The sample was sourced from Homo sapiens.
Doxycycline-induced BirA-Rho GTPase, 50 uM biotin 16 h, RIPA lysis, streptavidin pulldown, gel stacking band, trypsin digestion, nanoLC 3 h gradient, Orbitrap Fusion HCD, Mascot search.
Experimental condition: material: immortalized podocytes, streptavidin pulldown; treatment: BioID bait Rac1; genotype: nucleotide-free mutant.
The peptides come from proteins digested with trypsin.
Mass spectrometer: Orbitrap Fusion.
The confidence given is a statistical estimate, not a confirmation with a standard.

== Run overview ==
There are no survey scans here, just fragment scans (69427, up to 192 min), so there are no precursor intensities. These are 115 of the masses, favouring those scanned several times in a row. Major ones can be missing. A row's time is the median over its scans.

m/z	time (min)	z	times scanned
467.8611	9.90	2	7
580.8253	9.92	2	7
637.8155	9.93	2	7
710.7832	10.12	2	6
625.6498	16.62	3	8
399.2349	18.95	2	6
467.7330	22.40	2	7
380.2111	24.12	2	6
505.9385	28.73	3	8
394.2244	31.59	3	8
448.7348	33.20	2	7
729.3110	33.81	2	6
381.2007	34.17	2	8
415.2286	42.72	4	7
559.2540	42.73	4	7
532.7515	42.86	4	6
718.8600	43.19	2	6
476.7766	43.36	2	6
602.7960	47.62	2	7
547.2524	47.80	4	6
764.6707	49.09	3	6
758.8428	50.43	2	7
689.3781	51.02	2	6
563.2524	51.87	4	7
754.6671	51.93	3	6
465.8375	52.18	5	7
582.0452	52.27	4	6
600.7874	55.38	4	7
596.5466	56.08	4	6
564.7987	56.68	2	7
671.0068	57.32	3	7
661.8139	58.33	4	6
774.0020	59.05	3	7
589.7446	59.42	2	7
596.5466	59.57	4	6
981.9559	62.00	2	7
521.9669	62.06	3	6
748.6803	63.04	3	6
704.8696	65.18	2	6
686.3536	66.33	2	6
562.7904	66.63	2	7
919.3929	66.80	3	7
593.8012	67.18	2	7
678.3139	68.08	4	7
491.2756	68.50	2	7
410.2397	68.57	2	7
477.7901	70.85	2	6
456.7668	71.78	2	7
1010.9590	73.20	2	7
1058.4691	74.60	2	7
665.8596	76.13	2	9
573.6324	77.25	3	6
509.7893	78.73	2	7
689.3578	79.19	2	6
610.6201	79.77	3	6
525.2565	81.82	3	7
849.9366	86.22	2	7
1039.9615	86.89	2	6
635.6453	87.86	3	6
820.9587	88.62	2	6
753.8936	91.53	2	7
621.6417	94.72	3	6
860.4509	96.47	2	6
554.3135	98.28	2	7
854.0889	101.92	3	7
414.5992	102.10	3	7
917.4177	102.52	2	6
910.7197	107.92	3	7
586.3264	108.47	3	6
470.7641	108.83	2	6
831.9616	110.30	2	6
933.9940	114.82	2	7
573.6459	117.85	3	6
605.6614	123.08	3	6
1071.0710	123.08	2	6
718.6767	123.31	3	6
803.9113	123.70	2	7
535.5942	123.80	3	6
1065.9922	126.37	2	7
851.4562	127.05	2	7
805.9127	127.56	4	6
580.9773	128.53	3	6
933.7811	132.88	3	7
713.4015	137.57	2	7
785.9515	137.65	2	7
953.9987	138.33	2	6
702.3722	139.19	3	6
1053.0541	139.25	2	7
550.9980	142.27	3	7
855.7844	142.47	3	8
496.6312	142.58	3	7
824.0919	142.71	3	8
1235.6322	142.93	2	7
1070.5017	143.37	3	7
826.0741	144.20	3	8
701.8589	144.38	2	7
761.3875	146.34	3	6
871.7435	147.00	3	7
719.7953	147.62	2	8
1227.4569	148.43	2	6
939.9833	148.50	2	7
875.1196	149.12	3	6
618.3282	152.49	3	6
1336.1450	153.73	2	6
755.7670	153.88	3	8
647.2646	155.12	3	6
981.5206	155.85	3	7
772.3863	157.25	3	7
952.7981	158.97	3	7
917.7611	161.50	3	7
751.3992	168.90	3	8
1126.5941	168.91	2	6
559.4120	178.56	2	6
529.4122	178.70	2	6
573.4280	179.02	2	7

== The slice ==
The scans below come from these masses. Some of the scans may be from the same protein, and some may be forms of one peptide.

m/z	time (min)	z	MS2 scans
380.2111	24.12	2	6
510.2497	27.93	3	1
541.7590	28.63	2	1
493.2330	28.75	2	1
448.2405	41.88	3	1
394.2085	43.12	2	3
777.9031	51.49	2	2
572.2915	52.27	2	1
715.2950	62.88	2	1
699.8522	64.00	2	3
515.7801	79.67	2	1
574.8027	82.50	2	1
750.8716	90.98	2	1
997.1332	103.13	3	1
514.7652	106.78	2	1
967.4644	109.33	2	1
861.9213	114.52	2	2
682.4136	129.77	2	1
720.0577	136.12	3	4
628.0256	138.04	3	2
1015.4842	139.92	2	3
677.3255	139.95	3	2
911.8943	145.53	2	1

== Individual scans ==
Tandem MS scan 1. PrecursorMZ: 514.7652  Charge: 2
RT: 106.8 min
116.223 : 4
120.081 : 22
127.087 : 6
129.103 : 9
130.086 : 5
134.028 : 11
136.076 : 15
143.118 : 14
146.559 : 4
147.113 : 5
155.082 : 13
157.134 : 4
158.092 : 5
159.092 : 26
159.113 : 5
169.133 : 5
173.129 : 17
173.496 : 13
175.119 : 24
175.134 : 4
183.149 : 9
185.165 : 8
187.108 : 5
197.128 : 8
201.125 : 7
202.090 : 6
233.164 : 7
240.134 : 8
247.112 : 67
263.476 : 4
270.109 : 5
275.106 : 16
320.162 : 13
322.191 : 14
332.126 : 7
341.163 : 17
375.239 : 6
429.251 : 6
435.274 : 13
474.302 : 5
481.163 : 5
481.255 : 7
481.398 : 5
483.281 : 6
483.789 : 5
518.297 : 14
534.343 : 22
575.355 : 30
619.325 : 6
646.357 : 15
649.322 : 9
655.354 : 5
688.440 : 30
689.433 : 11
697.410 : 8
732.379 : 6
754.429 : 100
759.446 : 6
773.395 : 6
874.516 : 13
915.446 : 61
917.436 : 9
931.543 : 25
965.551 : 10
Matched peaks: [(175.119, "y1 +R"), (322.191, "y2 +F"), (435.274, "y3 +I"), (534.343, "y4 +V"), (697.410, "y5 +Y"), (754.429, "y6 +G"), (915.446, "y7 +C[Carboxymethyl]"), (275.106, "b2 +LC[Carboxymethyl]"), (332.126, "b3 +G"), (158.092, "y1-NH3"), (247.112, "a2"), (320.162, "internal-GYV"), (120.081, "immonium F"), (136.076, "immonium Y")]
First choice: LC[Carboxymethyl]GYVIFR, very strong, 99%
Protein: Delta(14)-sterol reductase LBR (LBR, Q14739)

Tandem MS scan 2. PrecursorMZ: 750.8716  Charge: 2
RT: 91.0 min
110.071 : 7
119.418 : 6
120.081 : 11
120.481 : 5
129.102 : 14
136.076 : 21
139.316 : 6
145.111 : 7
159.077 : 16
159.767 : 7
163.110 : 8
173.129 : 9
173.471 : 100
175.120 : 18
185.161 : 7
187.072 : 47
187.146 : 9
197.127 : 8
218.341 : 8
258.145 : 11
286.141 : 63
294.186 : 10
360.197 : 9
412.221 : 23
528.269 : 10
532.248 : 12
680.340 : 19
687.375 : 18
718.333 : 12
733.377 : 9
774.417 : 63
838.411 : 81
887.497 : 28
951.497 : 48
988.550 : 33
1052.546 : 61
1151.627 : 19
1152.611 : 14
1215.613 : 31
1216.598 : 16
Matched peaks: [(175.120, "y1 +R"), (680.340, "y6"), (838.411, "y8 +SA"), (951.497, "y9 +L"), (1052.546, "y10 +T"), (1215.613, "y11 +Y"), (187.072, "b2 +DA"), (286.141, "b3 +V"), (774.417, "y8-CH4SO"), (887.497, "y9-CH4SO"), (988.550, "y10-CH4SO"), (532.248, "b5-H2O"), (159.077, "a2"), (258.145, "a3"), (136.076, "immonium Y")]
First choice: DAVYTLSAM[Oxidation]TSGIR, very strong, 99%
Protein: TRIO and F-actin-binding protein (TRIOBP, Q9H2D6)

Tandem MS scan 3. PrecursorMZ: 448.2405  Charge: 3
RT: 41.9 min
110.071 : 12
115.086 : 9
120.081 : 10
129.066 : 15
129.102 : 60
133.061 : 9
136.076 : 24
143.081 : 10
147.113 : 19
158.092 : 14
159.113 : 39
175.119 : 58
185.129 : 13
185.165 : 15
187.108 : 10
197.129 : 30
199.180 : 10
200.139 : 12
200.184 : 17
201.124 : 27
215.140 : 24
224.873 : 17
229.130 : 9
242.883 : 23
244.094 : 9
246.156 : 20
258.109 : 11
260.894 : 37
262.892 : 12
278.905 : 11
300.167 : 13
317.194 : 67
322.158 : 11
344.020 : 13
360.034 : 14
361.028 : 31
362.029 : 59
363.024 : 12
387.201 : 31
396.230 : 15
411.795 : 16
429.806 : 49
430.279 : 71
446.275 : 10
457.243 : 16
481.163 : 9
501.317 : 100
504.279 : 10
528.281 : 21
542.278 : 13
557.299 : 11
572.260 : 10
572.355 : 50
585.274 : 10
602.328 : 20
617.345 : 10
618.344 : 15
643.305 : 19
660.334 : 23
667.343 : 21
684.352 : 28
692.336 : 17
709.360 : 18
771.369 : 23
Matched peaks: [(175.119, "y1 +R"), (246.156, "y2 +A"), (317.194, "y3 +A"), (430.279, "y4 +L"), (501.317, "y5 +A"), (572.355, "y6 +A"), (200.139, "b2 +AK"), (457.243, "b5 +ADA"), (528.281, "b6 +A"), (643.305, "b7 +D"), (322.158, "b7 2+"), (771.369, "b8 +Q"), (158.092, "y1-NH3"), (229.130, "y2-NH3"), (300.167, "y3-NH3"), (258.109, "internal-ADA")]
First choice: AKADAADQAALAAR, very strong, 99%
Protein: Junctophilin-1 (JPH1, Q9HDC5)

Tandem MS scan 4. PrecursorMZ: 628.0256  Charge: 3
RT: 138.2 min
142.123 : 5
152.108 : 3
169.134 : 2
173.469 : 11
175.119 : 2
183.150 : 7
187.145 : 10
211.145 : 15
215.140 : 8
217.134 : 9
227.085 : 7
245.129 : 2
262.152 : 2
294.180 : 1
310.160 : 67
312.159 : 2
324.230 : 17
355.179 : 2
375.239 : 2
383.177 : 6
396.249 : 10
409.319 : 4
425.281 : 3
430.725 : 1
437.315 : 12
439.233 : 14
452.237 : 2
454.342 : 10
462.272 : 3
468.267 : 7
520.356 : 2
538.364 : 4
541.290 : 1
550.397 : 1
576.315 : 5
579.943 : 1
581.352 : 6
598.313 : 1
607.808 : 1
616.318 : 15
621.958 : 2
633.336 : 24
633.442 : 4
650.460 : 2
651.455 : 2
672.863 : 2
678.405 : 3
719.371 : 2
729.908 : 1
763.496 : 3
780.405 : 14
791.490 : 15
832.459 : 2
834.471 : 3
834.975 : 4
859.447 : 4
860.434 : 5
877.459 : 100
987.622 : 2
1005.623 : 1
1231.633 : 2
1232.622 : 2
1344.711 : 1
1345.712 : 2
Matched peaks: [(175.119, "y1 +R"), (262.152, "y2 +S"), (375.239, "y3 +I"), (462.272, "y4 +S"), (576.315, "y5 +N"), (633.336, "y6 +G"), (780.405, "y7 +F"), (877.459, "y8 +P"), (439.233, "y8 2+"), (1231.633, "y9 +K[Biotin]"), (616.318, "y9 2+"), (1344.711, "y10 +L"), (672.863, "y10 2+"), (834.471, "y13 2+ +PLI"), (215.140, "b2 +LT"), (425.281, "b4 +PL"), (538.364, "b5 +I"), (651.455, "b6 +L"), (1005.623, "b7 +K[Biotin]"), (245.129, "y2-NH3"), (859.447, "y8-H2O"), (860.434, "y8-NH3"), (430.725, "y8-NH3 2+"), (607.808, "y9-NH3 2+"), (294.180, "b3-H2O"), (520.356, "b5-H2O"), (633.442, "b6-H2O"), (987.622, "b7-H2O"), (187.145, "a2"), (183.150, "internal-PL-CO"), (211.145, "internal-PL"), (324.230, "internal-PLI"), (437.315, "internal-PLIL"), (452.237, "internal-K[Biotin]P"), (468.267, "internal-LK[Biotin]"), (581.352, "internal-ILK[Biotin]"), (678.405, "internal-ILK[Biotin]P"), (791.490, "internal-PLILK[Biotin]"), (834.975, "y13 2+ 13C")]
First choice: LTPLILK[Biotin]PFGNSISR, strong, 90%
Protein: Delta(14)-sterol reductase LBR (LBR, Q14739)

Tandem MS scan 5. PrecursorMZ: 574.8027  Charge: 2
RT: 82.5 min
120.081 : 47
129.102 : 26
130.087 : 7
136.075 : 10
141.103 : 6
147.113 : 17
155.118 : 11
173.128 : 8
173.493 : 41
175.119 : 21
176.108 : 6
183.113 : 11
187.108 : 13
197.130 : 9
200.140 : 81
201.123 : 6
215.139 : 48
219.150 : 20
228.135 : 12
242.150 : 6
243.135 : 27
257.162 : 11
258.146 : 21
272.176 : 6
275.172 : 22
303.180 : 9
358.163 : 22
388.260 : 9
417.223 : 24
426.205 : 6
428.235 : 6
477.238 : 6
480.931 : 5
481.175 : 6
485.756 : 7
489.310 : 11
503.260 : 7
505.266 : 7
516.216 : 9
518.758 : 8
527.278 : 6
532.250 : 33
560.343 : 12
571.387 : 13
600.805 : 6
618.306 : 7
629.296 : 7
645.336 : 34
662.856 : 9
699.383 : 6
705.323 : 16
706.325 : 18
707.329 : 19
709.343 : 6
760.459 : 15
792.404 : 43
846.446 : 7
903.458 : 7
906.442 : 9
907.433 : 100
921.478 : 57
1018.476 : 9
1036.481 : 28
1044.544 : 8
Matched peaks: [(147.113, "y1 +K"), (275.172, "y2 +Q"), (388.260, "y3 +I"), (489.310, "y4 +T"), (560.343, "y5 +A"), (760.459, "y7 +SL"), (921.478, "y8 +C[Carboxymethyl]"), (228.135, "b2 +NI"), (129.102, "y1-H2O"), (130.087, "y1-NH3"), (257.162, "y2-H2O"), (258.146, "y2-NH3"), (903.458, "y8-H2O"), (200.140, "a2")]
First choice: NIC[Carboxymethyl]SLATIQK, very strong, 99%
Protein: WD repeat domain phosphoinositide-interacting protein 2 (WIPI2, Q9Y4P8)
Probably mixed in: LEDFLDNQR (2+, m/z 575.28): y1 175.119, b2 243.135, y2 303.180, b3 358.163, y3 417.223, y4 532.250, y5 645.336, y6 792.404, y7 907.433, y8 1036.481

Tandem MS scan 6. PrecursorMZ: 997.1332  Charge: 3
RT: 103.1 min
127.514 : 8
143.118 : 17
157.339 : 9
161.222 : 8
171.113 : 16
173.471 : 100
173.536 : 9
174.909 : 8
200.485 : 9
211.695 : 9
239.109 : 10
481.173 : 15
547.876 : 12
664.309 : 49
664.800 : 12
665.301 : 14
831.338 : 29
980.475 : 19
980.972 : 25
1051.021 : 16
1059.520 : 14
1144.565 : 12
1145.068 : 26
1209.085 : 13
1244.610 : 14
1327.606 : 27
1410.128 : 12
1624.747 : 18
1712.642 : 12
Matched peaks: [(831.338, "y7"), (1327.606, "y13"), (664.309, "y13 2+"), (980.475, "y19 2+"), (1059.520, "y21 2+ +SA"), (1144.565, "y23 2+ +GL"), (1209.085, "y24 2+ +E"), (1244.610, "y25 2+ +A"), (171.113, "b2 +VA"), (143.118, "a2"), (980.972, "y19 2+ 13C"), (1145.068, "y23 2+ 13C")]
First choice: VADDTAEGLSAPHTPVTPGAASLC[Carboxymethyl]SFSSSR, strong, 90%
Protein: Inactive rhomboid protein 1 (RHBDF1, Q96CC6)

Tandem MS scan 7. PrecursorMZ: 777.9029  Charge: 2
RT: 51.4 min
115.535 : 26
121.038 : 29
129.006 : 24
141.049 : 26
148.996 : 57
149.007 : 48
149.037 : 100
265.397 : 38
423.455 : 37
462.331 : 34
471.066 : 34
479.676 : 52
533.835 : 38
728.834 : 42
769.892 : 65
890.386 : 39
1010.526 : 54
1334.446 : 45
Matched peaks: [(890.386, "y7"), (1010.526, "b10")]
First choice: RGLGAPLTEDQQNR, weak, 60% or another sequence or form, weak, 40%
Protein: TRIO and F-actin-binding protein (TRIOBP, Q9H2D6), if the peptide is right

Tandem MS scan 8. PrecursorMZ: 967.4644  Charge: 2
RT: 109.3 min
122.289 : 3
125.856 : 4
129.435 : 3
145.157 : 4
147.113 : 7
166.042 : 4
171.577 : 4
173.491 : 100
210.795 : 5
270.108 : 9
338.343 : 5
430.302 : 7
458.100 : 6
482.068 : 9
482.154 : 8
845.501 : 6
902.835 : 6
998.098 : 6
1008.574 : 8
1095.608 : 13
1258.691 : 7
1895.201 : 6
Matched peaks: [(147.113, "y1 +K"), (430.302, "y4 +LAV"), (845.501, "y8"), (1008.574, "y9 +Y"), (1095.608, "y10 +S"), (270.108, "b3-H2O")]
First choice: GTEIC[Carboxymethyl]NYSYSNTILAVK, strong, 90%
Protein: WD repeat domain phosphoinositide-interacting protein 2 (WIPI2, Q9Y4P8)

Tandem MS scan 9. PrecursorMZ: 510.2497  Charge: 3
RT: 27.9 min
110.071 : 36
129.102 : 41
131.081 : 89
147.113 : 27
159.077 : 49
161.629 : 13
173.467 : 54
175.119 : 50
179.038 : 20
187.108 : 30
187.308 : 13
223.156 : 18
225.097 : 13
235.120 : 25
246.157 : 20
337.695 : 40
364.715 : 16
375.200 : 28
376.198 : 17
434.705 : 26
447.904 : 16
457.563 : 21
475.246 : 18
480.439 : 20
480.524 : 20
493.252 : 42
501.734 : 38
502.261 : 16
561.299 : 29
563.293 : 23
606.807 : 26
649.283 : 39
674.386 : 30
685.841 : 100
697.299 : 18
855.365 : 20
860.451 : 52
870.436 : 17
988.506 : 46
Matched peaks: [(175.119, "y1 +R"), (246.157, "y2 +A"), (375.200, "y3 +E"), (561.299, "y4 +K[Carboxymethyl]"), (674.386, "y5 +I"), (337.695, "y5 2+"), (860.451, "y7 +AD"), (988.506, "y8 +Q"), (563.293, "y9 2+ +H"), (606.807, "y10 2+ +S"), (685.841, "y12 2+ +SA"), (457.563, "y12 3+"), (159.077, "b2 +SA"), (855.365, "b9"), (131.081, "a2"), (110.071, "immonium H")]
First choice: SASASHQADIK[Carboxymethyl]EAR, moderate, 75% or another sequence or form, very weak, 25%
Protein: Delta(14)-sterol reductase LBR (LBR, Q14739), if the peptide is right

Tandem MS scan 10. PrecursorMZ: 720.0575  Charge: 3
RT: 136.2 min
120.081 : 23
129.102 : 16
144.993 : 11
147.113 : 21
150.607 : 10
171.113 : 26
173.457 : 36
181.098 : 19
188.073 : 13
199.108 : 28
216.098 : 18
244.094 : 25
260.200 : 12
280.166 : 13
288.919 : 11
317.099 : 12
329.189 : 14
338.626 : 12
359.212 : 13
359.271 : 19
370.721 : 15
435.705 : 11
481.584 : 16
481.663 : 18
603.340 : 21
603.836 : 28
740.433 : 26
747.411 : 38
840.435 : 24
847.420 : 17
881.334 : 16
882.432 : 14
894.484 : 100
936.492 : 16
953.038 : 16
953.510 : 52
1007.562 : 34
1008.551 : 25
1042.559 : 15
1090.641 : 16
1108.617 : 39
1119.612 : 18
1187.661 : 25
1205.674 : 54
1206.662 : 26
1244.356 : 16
Matched peaks: [(147.113, "y1 +K"), (260.200, "y2 +L"), (359.271, "y3 +V"), (747.411, "y6 +C[Carboxymethyl]NI"), (894.484, "y7 +F"), (1007.562, "y8 +I"), (1108.617, "y9 +T"), (1205.674, "y10 +P"), (603.340, "y10 2+"), (244.094, "b2 +NE"), (840.435, "b8"), (953.510, "b9 +L"), (129.102, "y1-H2O"), (1187.661, "y10-H2O"), (936.492, "b9-NH3"), (216.098, "a2"), (171.113, "internal-PT-CO"), (181.098, "internal-PT-H2O"), (199.108, "internal-PT"), (120.081, "immonium F"), (603.836, "y10 2+ 13C")]
First choice: NEGNKPLSLPTIFC[Carboxymethyl]NIVLK, very strong, 99%
Protein: 1-phosphatidylinositol 4,5-bisphosphate phosphodiesterase beta-4 (PLCB4, Q15147)

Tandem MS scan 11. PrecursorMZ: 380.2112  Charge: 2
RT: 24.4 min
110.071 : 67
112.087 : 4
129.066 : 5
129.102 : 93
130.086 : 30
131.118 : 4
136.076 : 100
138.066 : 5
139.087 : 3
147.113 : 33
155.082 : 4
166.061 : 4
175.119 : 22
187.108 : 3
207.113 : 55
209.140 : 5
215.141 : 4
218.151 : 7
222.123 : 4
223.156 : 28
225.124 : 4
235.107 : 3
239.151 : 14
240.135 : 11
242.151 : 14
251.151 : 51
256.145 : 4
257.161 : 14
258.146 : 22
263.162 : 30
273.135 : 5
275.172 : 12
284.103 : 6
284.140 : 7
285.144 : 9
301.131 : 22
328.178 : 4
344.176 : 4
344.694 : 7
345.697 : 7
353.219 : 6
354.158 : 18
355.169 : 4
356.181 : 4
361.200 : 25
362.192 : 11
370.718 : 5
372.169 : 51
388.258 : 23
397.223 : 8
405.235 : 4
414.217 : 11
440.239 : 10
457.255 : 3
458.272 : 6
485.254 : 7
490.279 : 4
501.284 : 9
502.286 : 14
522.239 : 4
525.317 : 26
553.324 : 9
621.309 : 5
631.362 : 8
Matched peaks: [(147.113, "y1 +K"), (388.258, "y4 +AGL"), (525.317, "y5 +H"), (263.162, "y5 2+"), (344.694, "y6 2+ +Y"), (235.107, "b2 +AY"), (372.169, "b3 +H"), (129.102, "y1-H2O"), (130.086, "y1-NH3"), (354.158, "b3-H2O"), (207.113, "a2"), (344.176, "a3"), (129.066, "internal-AG"), (242.151, "internal-AGL"), (273.135, "internal-YH-CO"), (301.131, "internal-YH"), (110.071, "immonium H"), (136.076, "immonium Y")]
First choice: AYHAGLK, moderate, 70% or another sequence or form, very weak, 30%
Protein: ATP-dependent DNA helicase Q5 (RECQL5, O94762), if the peptide is right

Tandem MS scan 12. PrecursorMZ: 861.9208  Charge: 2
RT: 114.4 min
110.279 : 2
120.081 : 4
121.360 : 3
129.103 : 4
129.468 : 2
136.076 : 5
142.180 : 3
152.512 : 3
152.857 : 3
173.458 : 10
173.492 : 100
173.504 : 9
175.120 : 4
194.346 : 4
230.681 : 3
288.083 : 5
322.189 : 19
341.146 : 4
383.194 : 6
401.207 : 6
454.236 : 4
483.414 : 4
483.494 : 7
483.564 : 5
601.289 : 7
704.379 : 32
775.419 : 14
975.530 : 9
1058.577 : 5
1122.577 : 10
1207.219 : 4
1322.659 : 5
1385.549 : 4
Matched peaks: [(175.120, "y1 +R"), (322.189, "y2 +F"), (704.379, "y6"), (775.419, "y7 +A"), (975.530, "y9 +IS"), (1122.577, "y10 +M[Oxidation]"), (1322.659, "y12 +AE"), (401.207, "b4"), (601.289, "b6 +AE"), (1058.577, "y10-CH4SO"), (383.194, "b4-H2O"), (454.236, "b5-H2O"), (120.081, "immonium F")]
First choice: ADLTAEM[Oxidation]ISAPLGDFR, strong, 90%
Protein: Cdc42 effector protein 4 (CDC42EP4, Q9H3Q1)

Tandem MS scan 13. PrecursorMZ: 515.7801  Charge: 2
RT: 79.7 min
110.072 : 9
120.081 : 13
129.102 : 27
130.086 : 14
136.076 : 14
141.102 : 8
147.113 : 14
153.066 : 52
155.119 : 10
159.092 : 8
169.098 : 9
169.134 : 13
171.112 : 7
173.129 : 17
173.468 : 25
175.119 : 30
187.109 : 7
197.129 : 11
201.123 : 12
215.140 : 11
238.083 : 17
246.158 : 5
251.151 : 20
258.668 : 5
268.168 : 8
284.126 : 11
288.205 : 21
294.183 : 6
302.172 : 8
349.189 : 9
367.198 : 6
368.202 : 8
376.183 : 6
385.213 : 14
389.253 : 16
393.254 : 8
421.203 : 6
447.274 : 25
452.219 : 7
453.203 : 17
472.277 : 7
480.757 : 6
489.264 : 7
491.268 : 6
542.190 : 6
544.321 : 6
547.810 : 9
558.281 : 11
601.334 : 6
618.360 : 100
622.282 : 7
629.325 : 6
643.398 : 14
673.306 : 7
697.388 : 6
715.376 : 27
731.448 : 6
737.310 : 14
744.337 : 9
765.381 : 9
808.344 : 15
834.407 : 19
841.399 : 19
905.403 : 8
Matched peaks: [(175.119, "y1 +R"), (288.205, "y2 +I"), (389.253, "y3 +T"), (618.360, "y5 +TQ"), (731.448, "y6 +I"), (601.334, "y5-NH3"), (302.172, "internal-TSI")]
First choice: [Gln->pyro-Glu]-QTSITQTIR, very strong, 98%
Protein: Inactive rhomboid protein 1 (RHBDF1, Q96CC6)
Probably mixed in: LHPVPVPADWM[Oxidation]NR (3+, m/z 516.60): b2 251.151, b4 447.274, y4 622.282, b6 643.398, y5 737.310, y6 808.344, y7 905.403

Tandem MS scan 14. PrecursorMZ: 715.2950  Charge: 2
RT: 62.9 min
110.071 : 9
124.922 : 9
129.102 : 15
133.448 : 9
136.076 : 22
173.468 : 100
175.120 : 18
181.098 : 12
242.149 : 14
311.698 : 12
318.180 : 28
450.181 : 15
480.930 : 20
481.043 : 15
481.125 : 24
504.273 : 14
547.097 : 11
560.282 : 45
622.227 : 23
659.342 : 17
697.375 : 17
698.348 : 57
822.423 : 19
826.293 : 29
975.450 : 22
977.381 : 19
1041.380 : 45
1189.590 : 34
Matched peaks: [(175.120, "y1 +R"), (450.181, "y4 +GC[Carboxymethyl]G"), (622.227, "y6 +GN[Deamidated]"), (826.293, "y8 +GM[Oxidation]"), (1041.380, "y10 +SQ"), (318.180, "b3 +GFI"), (977.381, "y10-CH4SO")]
First choice: GFIASQGM[Oxidation]GN[Deamidated]GC[Carboxymethyl]GR, strong, 85% or another sequence or form, very weak, 15%
Protein: TRIO and F-actin-binding protein (TRIOBP, Q9H2D6)

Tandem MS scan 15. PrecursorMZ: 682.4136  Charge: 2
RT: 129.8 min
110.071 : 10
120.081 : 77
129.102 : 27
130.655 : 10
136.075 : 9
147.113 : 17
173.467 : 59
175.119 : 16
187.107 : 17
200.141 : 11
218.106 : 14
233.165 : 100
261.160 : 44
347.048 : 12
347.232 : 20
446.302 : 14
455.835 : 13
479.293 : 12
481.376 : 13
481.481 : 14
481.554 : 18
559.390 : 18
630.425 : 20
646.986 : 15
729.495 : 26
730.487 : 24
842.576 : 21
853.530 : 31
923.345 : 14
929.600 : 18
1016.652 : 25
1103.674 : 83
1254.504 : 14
Matched peaks: [(147.113, "y1 +K"), (347.232, "y3 +SL"), (446.302, "y4 +V"), (559.390, "y5 +I"), (630.425, "y6 +A"), (729.495, "y7 +V"), (842.576, "y8 +L"), (929.600, "y9 +S"), (1016.652, "y10 +S"), (1103.674, "y11 +S"), (261.160, "b2 +LF"), (129.102, "y1-H2O"), (233.165, "a2"), (120.081, "immonium F")]
First choice: LFSSSLVAIVSLK, very strong, 99%
Protein: WD repeat domain phosphoinositide-interacting protein 2 (WIPI2, Q9Y4P8)

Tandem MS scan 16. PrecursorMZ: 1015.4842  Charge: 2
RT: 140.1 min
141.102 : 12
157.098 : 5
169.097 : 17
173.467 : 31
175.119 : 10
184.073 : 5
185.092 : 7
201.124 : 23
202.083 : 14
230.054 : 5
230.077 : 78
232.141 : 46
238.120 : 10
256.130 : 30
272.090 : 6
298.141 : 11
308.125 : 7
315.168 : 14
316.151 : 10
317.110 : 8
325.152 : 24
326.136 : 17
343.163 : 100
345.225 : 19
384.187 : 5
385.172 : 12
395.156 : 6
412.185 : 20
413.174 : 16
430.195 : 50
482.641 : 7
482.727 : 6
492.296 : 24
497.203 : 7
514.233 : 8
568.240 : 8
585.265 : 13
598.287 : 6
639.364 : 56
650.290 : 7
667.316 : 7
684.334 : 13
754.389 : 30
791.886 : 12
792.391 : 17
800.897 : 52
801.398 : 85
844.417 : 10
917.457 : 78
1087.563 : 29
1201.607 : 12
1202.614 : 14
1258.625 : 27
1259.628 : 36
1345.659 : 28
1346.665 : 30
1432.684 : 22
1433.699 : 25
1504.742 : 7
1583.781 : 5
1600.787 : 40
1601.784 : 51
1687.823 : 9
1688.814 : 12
Matched peaks: [(175.119, "y1 +R"), (232.141, "y2 +G"), (345.225, "y3 +I"), (492.296, "y4 +F"), (639.364, "y5 +F"), (754.389, "y6 +D"), (917.457, "y7 +Y"), (1087.563, "y9 +AV"), (1201.607, "y10 +N"), (1258.625, "y11 +G"), (1345.659, "y12 +S"), (1432.684, "y13 +S"), (1600.787, "y15 +PA"), (800.897, "y15 2+"), (1687.823, "y16 +S"), (844.417, "y16 2+"), (230.077, "b2 +ND"), (343.163, "b3 +L"), (430.195, "b4 +S"), (598.287, "b6 +PA"), (791.886, "y15-H2O 2+"), (792.391, "y15-NH3 2+"), (325.152, "b3-H2O"), (326.136, "b3-NH3"), (412.185, "b4-H2O"), (413.174, "b4-NH3"), (667.316, "b7-H2O"), (202.083, "a2"), (315.168, "a3"), (141.102, "internal-PA-CO"), (157.098, "internal-SP-CO"), (169.097, "internal-PA"), (185.092, "internal-SP"), (201.124, "internal-LS"), (238.120, "internal-SPA-H2O"), (256.130, "internal-SPA"), (298.141, "internal-DLS-H2O"), (316.151, "internal-DLS"), (801.398, "y15 2+ 13C"), (1202.614, "y10 13C"), (1259.628, "y11 13C"), (1346.665, "y12 13C"), (1433.699, "y13 13C"), (1601.784, "y15 13C"), (1688.814, "y16 13C")]
First choice: NDLSPASSGNAVYDFFIGR, very strong, 99%
Protein: Delta(14)-sterol reductase LBR (LBR, Q14739)

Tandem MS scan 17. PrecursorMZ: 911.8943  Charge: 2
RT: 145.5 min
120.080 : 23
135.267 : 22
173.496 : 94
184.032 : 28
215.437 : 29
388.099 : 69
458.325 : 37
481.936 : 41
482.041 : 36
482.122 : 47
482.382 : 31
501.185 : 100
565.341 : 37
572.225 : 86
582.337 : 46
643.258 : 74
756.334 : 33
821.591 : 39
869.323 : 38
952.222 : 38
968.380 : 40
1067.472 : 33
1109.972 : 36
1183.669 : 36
Matched peaks: [(869.323, "y8"), (968.380, "y9 +V"), (388.099, "b3 +[Acetyl]-DDD"), (501.185, "b4 +I"), (572.225, "b5 +A"), (643.258, "b6 +A"), (756.334, "b7 +L")]
First choice: [Acetyl]-DDDIAALVVDNGSGMC[Carboxymethyl]K, strong, 90%
Protein: Actin, cytoplasmic 1 (ACTB, P60709)

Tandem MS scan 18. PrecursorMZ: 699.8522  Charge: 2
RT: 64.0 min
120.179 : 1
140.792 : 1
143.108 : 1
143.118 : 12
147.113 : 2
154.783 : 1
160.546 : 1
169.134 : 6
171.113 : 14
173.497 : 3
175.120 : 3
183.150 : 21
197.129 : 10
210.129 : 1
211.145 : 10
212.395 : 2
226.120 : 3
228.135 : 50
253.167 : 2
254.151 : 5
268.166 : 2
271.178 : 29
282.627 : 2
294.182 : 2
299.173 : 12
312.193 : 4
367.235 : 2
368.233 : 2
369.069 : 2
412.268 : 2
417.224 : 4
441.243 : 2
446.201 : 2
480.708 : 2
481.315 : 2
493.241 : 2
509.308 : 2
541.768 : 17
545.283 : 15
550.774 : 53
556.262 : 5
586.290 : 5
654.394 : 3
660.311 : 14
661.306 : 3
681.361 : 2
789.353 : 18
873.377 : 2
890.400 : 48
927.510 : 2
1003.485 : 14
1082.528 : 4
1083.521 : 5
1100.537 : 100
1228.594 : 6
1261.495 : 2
Matched peaks: [(175.120, "y1 +R"), (417.224, "y3 +QN"), (545.283, "y4 +Q"), (660.311, "y5 +D"), (789.353, "y6 +E"), (890.400, "y7 +T"), (1003.485, "y8 +L"), (1100.537, "y9 +P"), (550.774, "y9 2+"), (586.290, "y10 2+ +A"), (1228.594, "y11 +G"), (171.113, "b2 +GL"), (228.135, "b3 +G"), (299.173, "b4 +A"), (509.308, "b6 +PL"), (873.377, "y7-NH3"), (493.241, "y8-H2O 2+"), (1082.528, "y9-H2O"), (1083.521, "y9-NH3"), (541.768, "y9-H2O 2+"), (143.118, "a2"), (271.178, "a4"), (481.315, "a6"), (183.150, "internal-PL-CO"), (211.145, "internal-PL"), (226.120, "internal-GAP"), (294.182, "internal-PLT-H2O"), (312.193, "internal-PLT"), (556.262, "internal-PLTED")]
First choice: GLGAPLTEDQQNR, very strong, 99%
Protein: TRIO and F-actin-binding protein (TRIOBP, Q9H2D6)

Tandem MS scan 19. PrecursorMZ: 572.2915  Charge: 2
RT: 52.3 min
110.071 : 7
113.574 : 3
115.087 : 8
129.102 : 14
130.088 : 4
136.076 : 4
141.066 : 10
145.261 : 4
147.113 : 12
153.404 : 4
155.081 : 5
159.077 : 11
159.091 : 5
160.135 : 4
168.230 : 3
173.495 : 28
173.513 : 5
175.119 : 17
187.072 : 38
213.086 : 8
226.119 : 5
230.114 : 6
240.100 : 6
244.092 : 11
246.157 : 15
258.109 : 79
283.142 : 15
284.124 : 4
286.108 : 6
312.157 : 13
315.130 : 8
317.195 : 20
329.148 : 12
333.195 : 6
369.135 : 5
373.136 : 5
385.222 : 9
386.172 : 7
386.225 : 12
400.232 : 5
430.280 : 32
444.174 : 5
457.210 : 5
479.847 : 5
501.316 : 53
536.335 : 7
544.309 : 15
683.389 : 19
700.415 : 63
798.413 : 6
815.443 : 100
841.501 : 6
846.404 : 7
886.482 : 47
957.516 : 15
Relative to scan 3, this peptide measures about 199.13 Da lighter. Recurring here: scan 3's y1, y2, y3, y4 and y5. Shifted by that mass: that scan's b5 to 258.109 (b3 here), b6 to 329.148 (b4 here), b7 to 444.174 (b5 here).
Matched peaks: [(175.119, "y1 +R"), (246.157, "y2 +A"), (317.195, "y3 +A"), (430.280, "y4 +L"), (501.316, "y5 +A"), (700.415, "y7 +QA"), (815.443, "y8 +D"), (886.482, "y9 +A"), (957.516, "y10 +A"), (187.072, "b2 +AD"), (258.109, "b3 +A"), (329.148, "b4 +A"), (444.174, "b5 +D"), (683.389, "y7-NH3"), (798.413, "y8-NH3"), (240.100, "b3-H2O"), (159.077, "a2"), (230.114, "a3"), (244.092, "internal-DQ"), (315.130, "internal-ADQ"), (373.136, "internal-DAAD"), (386.172, "internal-AADQ")]
First choice: ADAADQAALAAR, very strong, 99%
Protein: Junctophilin-1 (JPH1, Q9HDC5)

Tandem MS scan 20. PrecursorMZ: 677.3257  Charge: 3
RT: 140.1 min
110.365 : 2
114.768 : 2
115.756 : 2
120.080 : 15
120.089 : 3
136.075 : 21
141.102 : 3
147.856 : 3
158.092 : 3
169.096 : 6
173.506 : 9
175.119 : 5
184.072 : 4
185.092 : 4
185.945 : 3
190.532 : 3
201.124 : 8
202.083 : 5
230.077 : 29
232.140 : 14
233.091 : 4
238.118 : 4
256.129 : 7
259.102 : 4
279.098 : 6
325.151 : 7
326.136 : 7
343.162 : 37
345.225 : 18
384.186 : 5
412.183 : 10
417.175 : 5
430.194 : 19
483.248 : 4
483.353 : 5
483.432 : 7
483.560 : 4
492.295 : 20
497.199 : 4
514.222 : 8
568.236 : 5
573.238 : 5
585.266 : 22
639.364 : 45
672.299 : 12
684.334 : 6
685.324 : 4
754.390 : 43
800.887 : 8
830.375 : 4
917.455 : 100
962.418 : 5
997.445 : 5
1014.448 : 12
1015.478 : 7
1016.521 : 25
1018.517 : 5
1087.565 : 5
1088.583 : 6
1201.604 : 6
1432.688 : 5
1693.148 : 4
The same neutral mass as scan 16, at another charge and at about the same time. The peaks in common include that scan's y4, y5, y6, y7, y9, y10, y13 and y15 2+.
Matched peaks: [(175.119, "y1 +R"), (232.140, "y2 +G"), (345.225, "y3 +I"), (492.295, "y4 +F"), (639.364, "y5 +F"), (754.390, "y6 +D"), (917.455, "y7 +Y"), (1016.521, "y8 +V"), (1087.565, "y9 +A"), (1201.604, "y10 +N"), (1432.688, "y13 +SSG"), (800.887, "y15 2+ +PA"), (230.077, "b2 +ND"), (343.162, "b3 +L"), (430.194, "b4 +S"), (1014.448, "b11"), (158.092, "y1-NH3"), (325.151, "b3-H2O"), (326.136, "b3-NH3"), (412.183, "b4-H2O"), (202.083, "a2"), (141.102, "internal-PA-CO"), (169.096, "internal-PA"), (185.092, "internal-SP"), (201.124, "internal-LS"), (238.118, "internal-SPA-H2O"), (256.129, "internal-SPA"), (259.102, "internal-SGN"), (279.098, "internal-YD"), (573.238, "internal-YDFF"), (120.080, "immonium F"), (136.075, "immonium Y")]
First choice: NDLSPASSGNAVYDFFIGR, very strong, 99%
Protein: Delta(14)-sterol reductase LBR (LBR, Q14739)

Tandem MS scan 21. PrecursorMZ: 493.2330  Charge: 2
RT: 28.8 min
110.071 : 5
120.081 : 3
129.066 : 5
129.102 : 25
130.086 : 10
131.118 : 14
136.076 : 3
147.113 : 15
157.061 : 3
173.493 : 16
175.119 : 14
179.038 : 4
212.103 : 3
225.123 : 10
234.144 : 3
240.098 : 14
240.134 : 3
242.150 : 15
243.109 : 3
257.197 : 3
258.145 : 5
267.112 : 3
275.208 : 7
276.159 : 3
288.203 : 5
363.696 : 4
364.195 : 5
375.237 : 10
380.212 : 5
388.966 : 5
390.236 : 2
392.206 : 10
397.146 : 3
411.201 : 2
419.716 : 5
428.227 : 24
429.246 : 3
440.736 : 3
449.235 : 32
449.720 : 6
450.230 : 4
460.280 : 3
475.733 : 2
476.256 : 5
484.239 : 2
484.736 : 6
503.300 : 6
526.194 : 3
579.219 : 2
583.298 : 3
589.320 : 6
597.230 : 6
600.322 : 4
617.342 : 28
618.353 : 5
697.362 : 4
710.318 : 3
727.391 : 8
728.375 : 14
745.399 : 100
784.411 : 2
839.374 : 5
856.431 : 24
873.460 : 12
Matched peaks: [(147.113, "y1 +K"), (276.159, "y2 +E"), (460.280, "y4 +AL"), (589.320, "y5 +E"), (363.696, "y6 2+ +H"), (392.206, "y7 2+ +G"), (449.720, "y8 2+ +D"), (397.146, "b4"), (526.194, "b5 +E"), (597.230, "b6 +A"), (710.318, "b7 +L"), (129.102, "y1-H2O"), (130.086, "y1-NH3"), (258.145, "y2-H2O"), (579.219, "b6-H2O"), (110.071, "immonium H")]
First choice: SDGHEALEK, strong, 90%
Protein: TRIO and F-actin-binding protein (TRIOBP, Q9H2D6)

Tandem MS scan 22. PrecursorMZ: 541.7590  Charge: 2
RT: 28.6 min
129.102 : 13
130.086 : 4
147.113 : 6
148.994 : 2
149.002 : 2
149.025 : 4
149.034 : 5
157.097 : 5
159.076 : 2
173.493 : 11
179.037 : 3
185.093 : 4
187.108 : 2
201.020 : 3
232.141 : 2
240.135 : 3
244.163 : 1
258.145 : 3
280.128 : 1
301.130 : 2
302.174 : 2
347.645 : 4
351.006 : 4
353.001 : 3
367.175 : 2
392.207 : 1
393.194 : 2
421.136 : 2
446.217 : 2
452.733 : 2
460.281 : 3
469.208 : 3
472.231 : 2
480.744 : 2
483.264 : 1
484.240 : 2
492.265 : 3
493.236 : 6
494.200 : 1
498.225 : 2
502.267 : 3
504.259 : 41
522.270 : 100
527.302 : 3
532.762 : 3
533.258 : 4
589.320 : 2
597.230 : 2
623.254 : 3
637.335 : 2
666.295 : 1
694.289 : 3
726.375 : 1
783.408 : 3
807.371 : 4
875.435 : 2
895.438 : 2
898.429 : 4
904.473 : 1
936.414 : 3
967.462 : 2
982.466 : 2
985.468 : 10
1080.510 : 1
Relative to scan 21, the neutral mass is about 97.05 Da heavier. The peaks in common include scan 21's y1, y4, y5 and y7 2+. Shifted by that mass: that scan's b4 to 494.200 (b5 here), b5 to 623.254 (b6 here), b6 to 694.289 (b7 here), b7 to 807.371 (b8 here).
Matched peaks: [(147.113, "y1 +K"), (460.281, "y4 +ALE"), (589.320, "y5 +E"), (726.375, "y6 +H"), (783.408, "y7 +G"), (392.207, "y7 2+"), (898.429, "y8 +D"), (985.468, "y9 +S"), (493.236, "y9 2+"), (185.093, "b2 +PS"), (494.200, "b5 +DGH"), (623.254, "b6 +E"), (694.289, "b7 +A"), (347.645, "b7 2+"), (807.371, "b8 +L"), (936.414, "b9 +E"), (129.102, "y1-H2O"), (130.086, "y1-NH3"), (258.145, "y2-H2O"), (967.462, "y9-H2O"), (484.240, "y9-H2O 2+"), (157.097, "a2"), (532.762, "p-H2O 2+"), (533.258, "p-NH3 2+")]
First choice: PSDGHEALEK, very strong, 99%
Protein: TRIO and F-actin-binding protein (TRIOBP, Q9H2D6)

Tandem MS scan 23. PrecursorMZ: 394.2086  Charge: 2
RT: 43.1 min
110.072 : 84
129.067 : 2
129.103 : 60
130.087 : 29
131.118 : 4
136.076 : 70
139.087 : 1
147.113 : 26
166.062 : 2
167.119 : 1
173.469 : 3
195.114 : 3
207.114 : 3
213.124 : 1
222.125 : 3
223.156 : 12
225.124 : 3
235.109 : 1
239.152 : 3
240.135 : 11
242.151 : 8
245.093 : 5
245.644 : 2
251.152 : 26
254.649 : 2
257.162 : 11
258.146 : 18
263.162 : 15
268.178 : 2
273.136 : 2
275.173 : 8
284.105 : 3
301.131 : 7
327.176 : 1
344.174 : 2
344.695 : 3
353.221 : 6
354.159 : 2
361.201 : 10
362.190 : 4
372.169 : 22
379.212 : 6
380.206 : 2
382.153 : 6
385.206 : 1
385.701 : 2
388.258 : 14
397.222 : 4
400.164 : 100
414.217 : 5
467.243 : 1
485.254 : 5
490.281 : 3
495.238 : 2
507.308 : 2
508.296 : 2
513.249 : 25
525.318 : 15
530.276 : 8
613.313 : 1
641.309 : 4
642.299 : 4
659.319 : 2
Matched peaks: [(147.113, "y1 +K"), (388.258, "y4 +AGL"), (525.318, "y5 +H"), (263.162, "y5 2+"), (344.695, "y6 2+ +Y"), (400.164, "b3 +[Formyl]-AYH"), (641.309, "b6 +AGL"), (129.103, "y1-H2O"), (130.087, "y1-NH3"), (508.296, "y5-NH3"), (254.649, "y5-NH3 2+"), (245.093, "b2-H2O"), (382.153, "b3-H2O"), (235.109, "a2"), (372.169, "a3"), (613.313, "a6"), (385.206, "p-H2O 2+"), (385.701, "p-NH3 2+"), (129.067, "internal-AG"), (242.151, "internal-AGL"), (273.136, "internal-YH-CO"), (301.131, "internal-YH"), (379.212, "internal-HAGL"), (110.072, "immonium H"), (136.076, "immonium Y")]
First choice: [Formyl]-AYHAGLK, moderate, 80% or another sequence or form, very weak, 20%
Protein: ATP-dependent DNA helicase Q5 (RECQL5, O94762), if the peptide is right

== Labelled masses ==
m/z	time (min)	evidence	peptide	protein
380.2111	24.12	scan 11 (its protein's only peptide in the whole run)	AYHAGLK (uncertain)	RECQL5, if the peptide is right (rests on one peptide)
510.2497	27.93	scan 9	SASASHQADIK[Carboxymethyl]EAR (uncertain)	LBR, if the peptide is right
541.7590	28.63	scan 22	PSDGHEALEK	TRIOBP
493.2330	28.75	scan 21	SDGHEALEK	TRIOBP
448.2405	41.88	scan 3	AKADAADQAALAAR	JPH1
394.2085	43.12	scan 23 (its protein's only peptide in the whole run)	[Formyl]-AYHAGLK (uncertain)	RECQL5, if the peptide is right (rests on one peptide)
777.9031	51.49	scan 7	RGLGAPLTEDQQNR (uncertain)	TRIOBP, if the peptide is right
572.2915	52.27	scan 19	ADAADQAALAAR	JPH1
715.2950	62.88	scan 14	GFIASQGM[Oxidation]GN[Deamidated]GC[Carboxymethyl]GR	TRIOBP
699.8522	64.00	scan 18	GLGAPLTEDQQNR	TRIOBP
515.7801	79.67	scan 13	[Gln->pyro-Glu]-QTSITQTIR	RHBDF1
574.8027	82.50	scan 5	NIC[Carboxymethyl]SLATIQK	WIPI2
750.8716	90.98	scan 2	DAVYTLSAM[Oxidation]TSGIR	TRIOBP
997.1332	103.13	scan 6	VADDTAEGLSAPHTPVTPGAASLC[Carboxymethyl]SFSSSR	RHBDF1
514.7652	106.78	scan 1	LC[Carboxymethyl]GYVIFR	LBR
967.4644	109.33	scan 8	GTEIC[Carboxymethyl]NYSYSNTILAVK	WIPI2
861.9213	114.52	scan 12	ADLTAEM[Oxidation]ISAPLGDFR	CDC42EP4
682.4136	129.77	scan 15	LFSSSLVAIVSLK	WIPI2
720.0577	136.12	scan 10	NEGNKPLSLPTIFC[Carboxymethyl]NIVLK	PLCB4
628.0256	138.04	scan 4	LTPLILK[Biotin]PFGNSISR	LBR
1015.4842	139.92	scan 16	NDLSPASSGNAVYDFFIGR	LBR
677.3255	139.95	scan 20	NDLSPASSGNAVYDFFIGR	LBR
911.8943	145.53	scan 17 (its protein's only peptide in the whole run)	[Acetyl]-DDDIAALVVDNGSGMC[Carboxymethyl]K	ACTB (rests on one peptide)

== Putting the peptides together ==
- Scans 1, 4, 16 and 20: 3 peptides of Delta(14)-sterol reductase LBR (LBR, Q14739). These scans cover residues 117-131, 354-372 and 495-502 of its 615 residues. Scan 9 may belong here too.
- Scans 2, 14, 18, 21 and 22: 5 peptides of TRIO and F-actin-binding protein (TRIOBP, Q9H2D6). These scans cover residues 1862-1875, 2009-2021, 2061-2070 and 2260-2273 of its 2365 residues. Scan 7 may belong here too.
- Scans 3 and 19: 2 peptides of Junctophilin-1 (JPH1, Q9HDC5). These scans cover residues 386-399 of its 661 residues.
- Scans 5, 8 and 15: 3 peptides of WD repeat domain phosphoinositide-interacting protein 2 (WIPI2, Q9Y4P8). These scans cover residues 82-94, 107-123 and 332-341 of its 454 residues.
- Scans 6 and 13: 2 peptides of Inactive rhomboid protein 1 (RHBDF1, Q96CC6). These scans cover residues 74-82 and 167-196 of its 855 residues.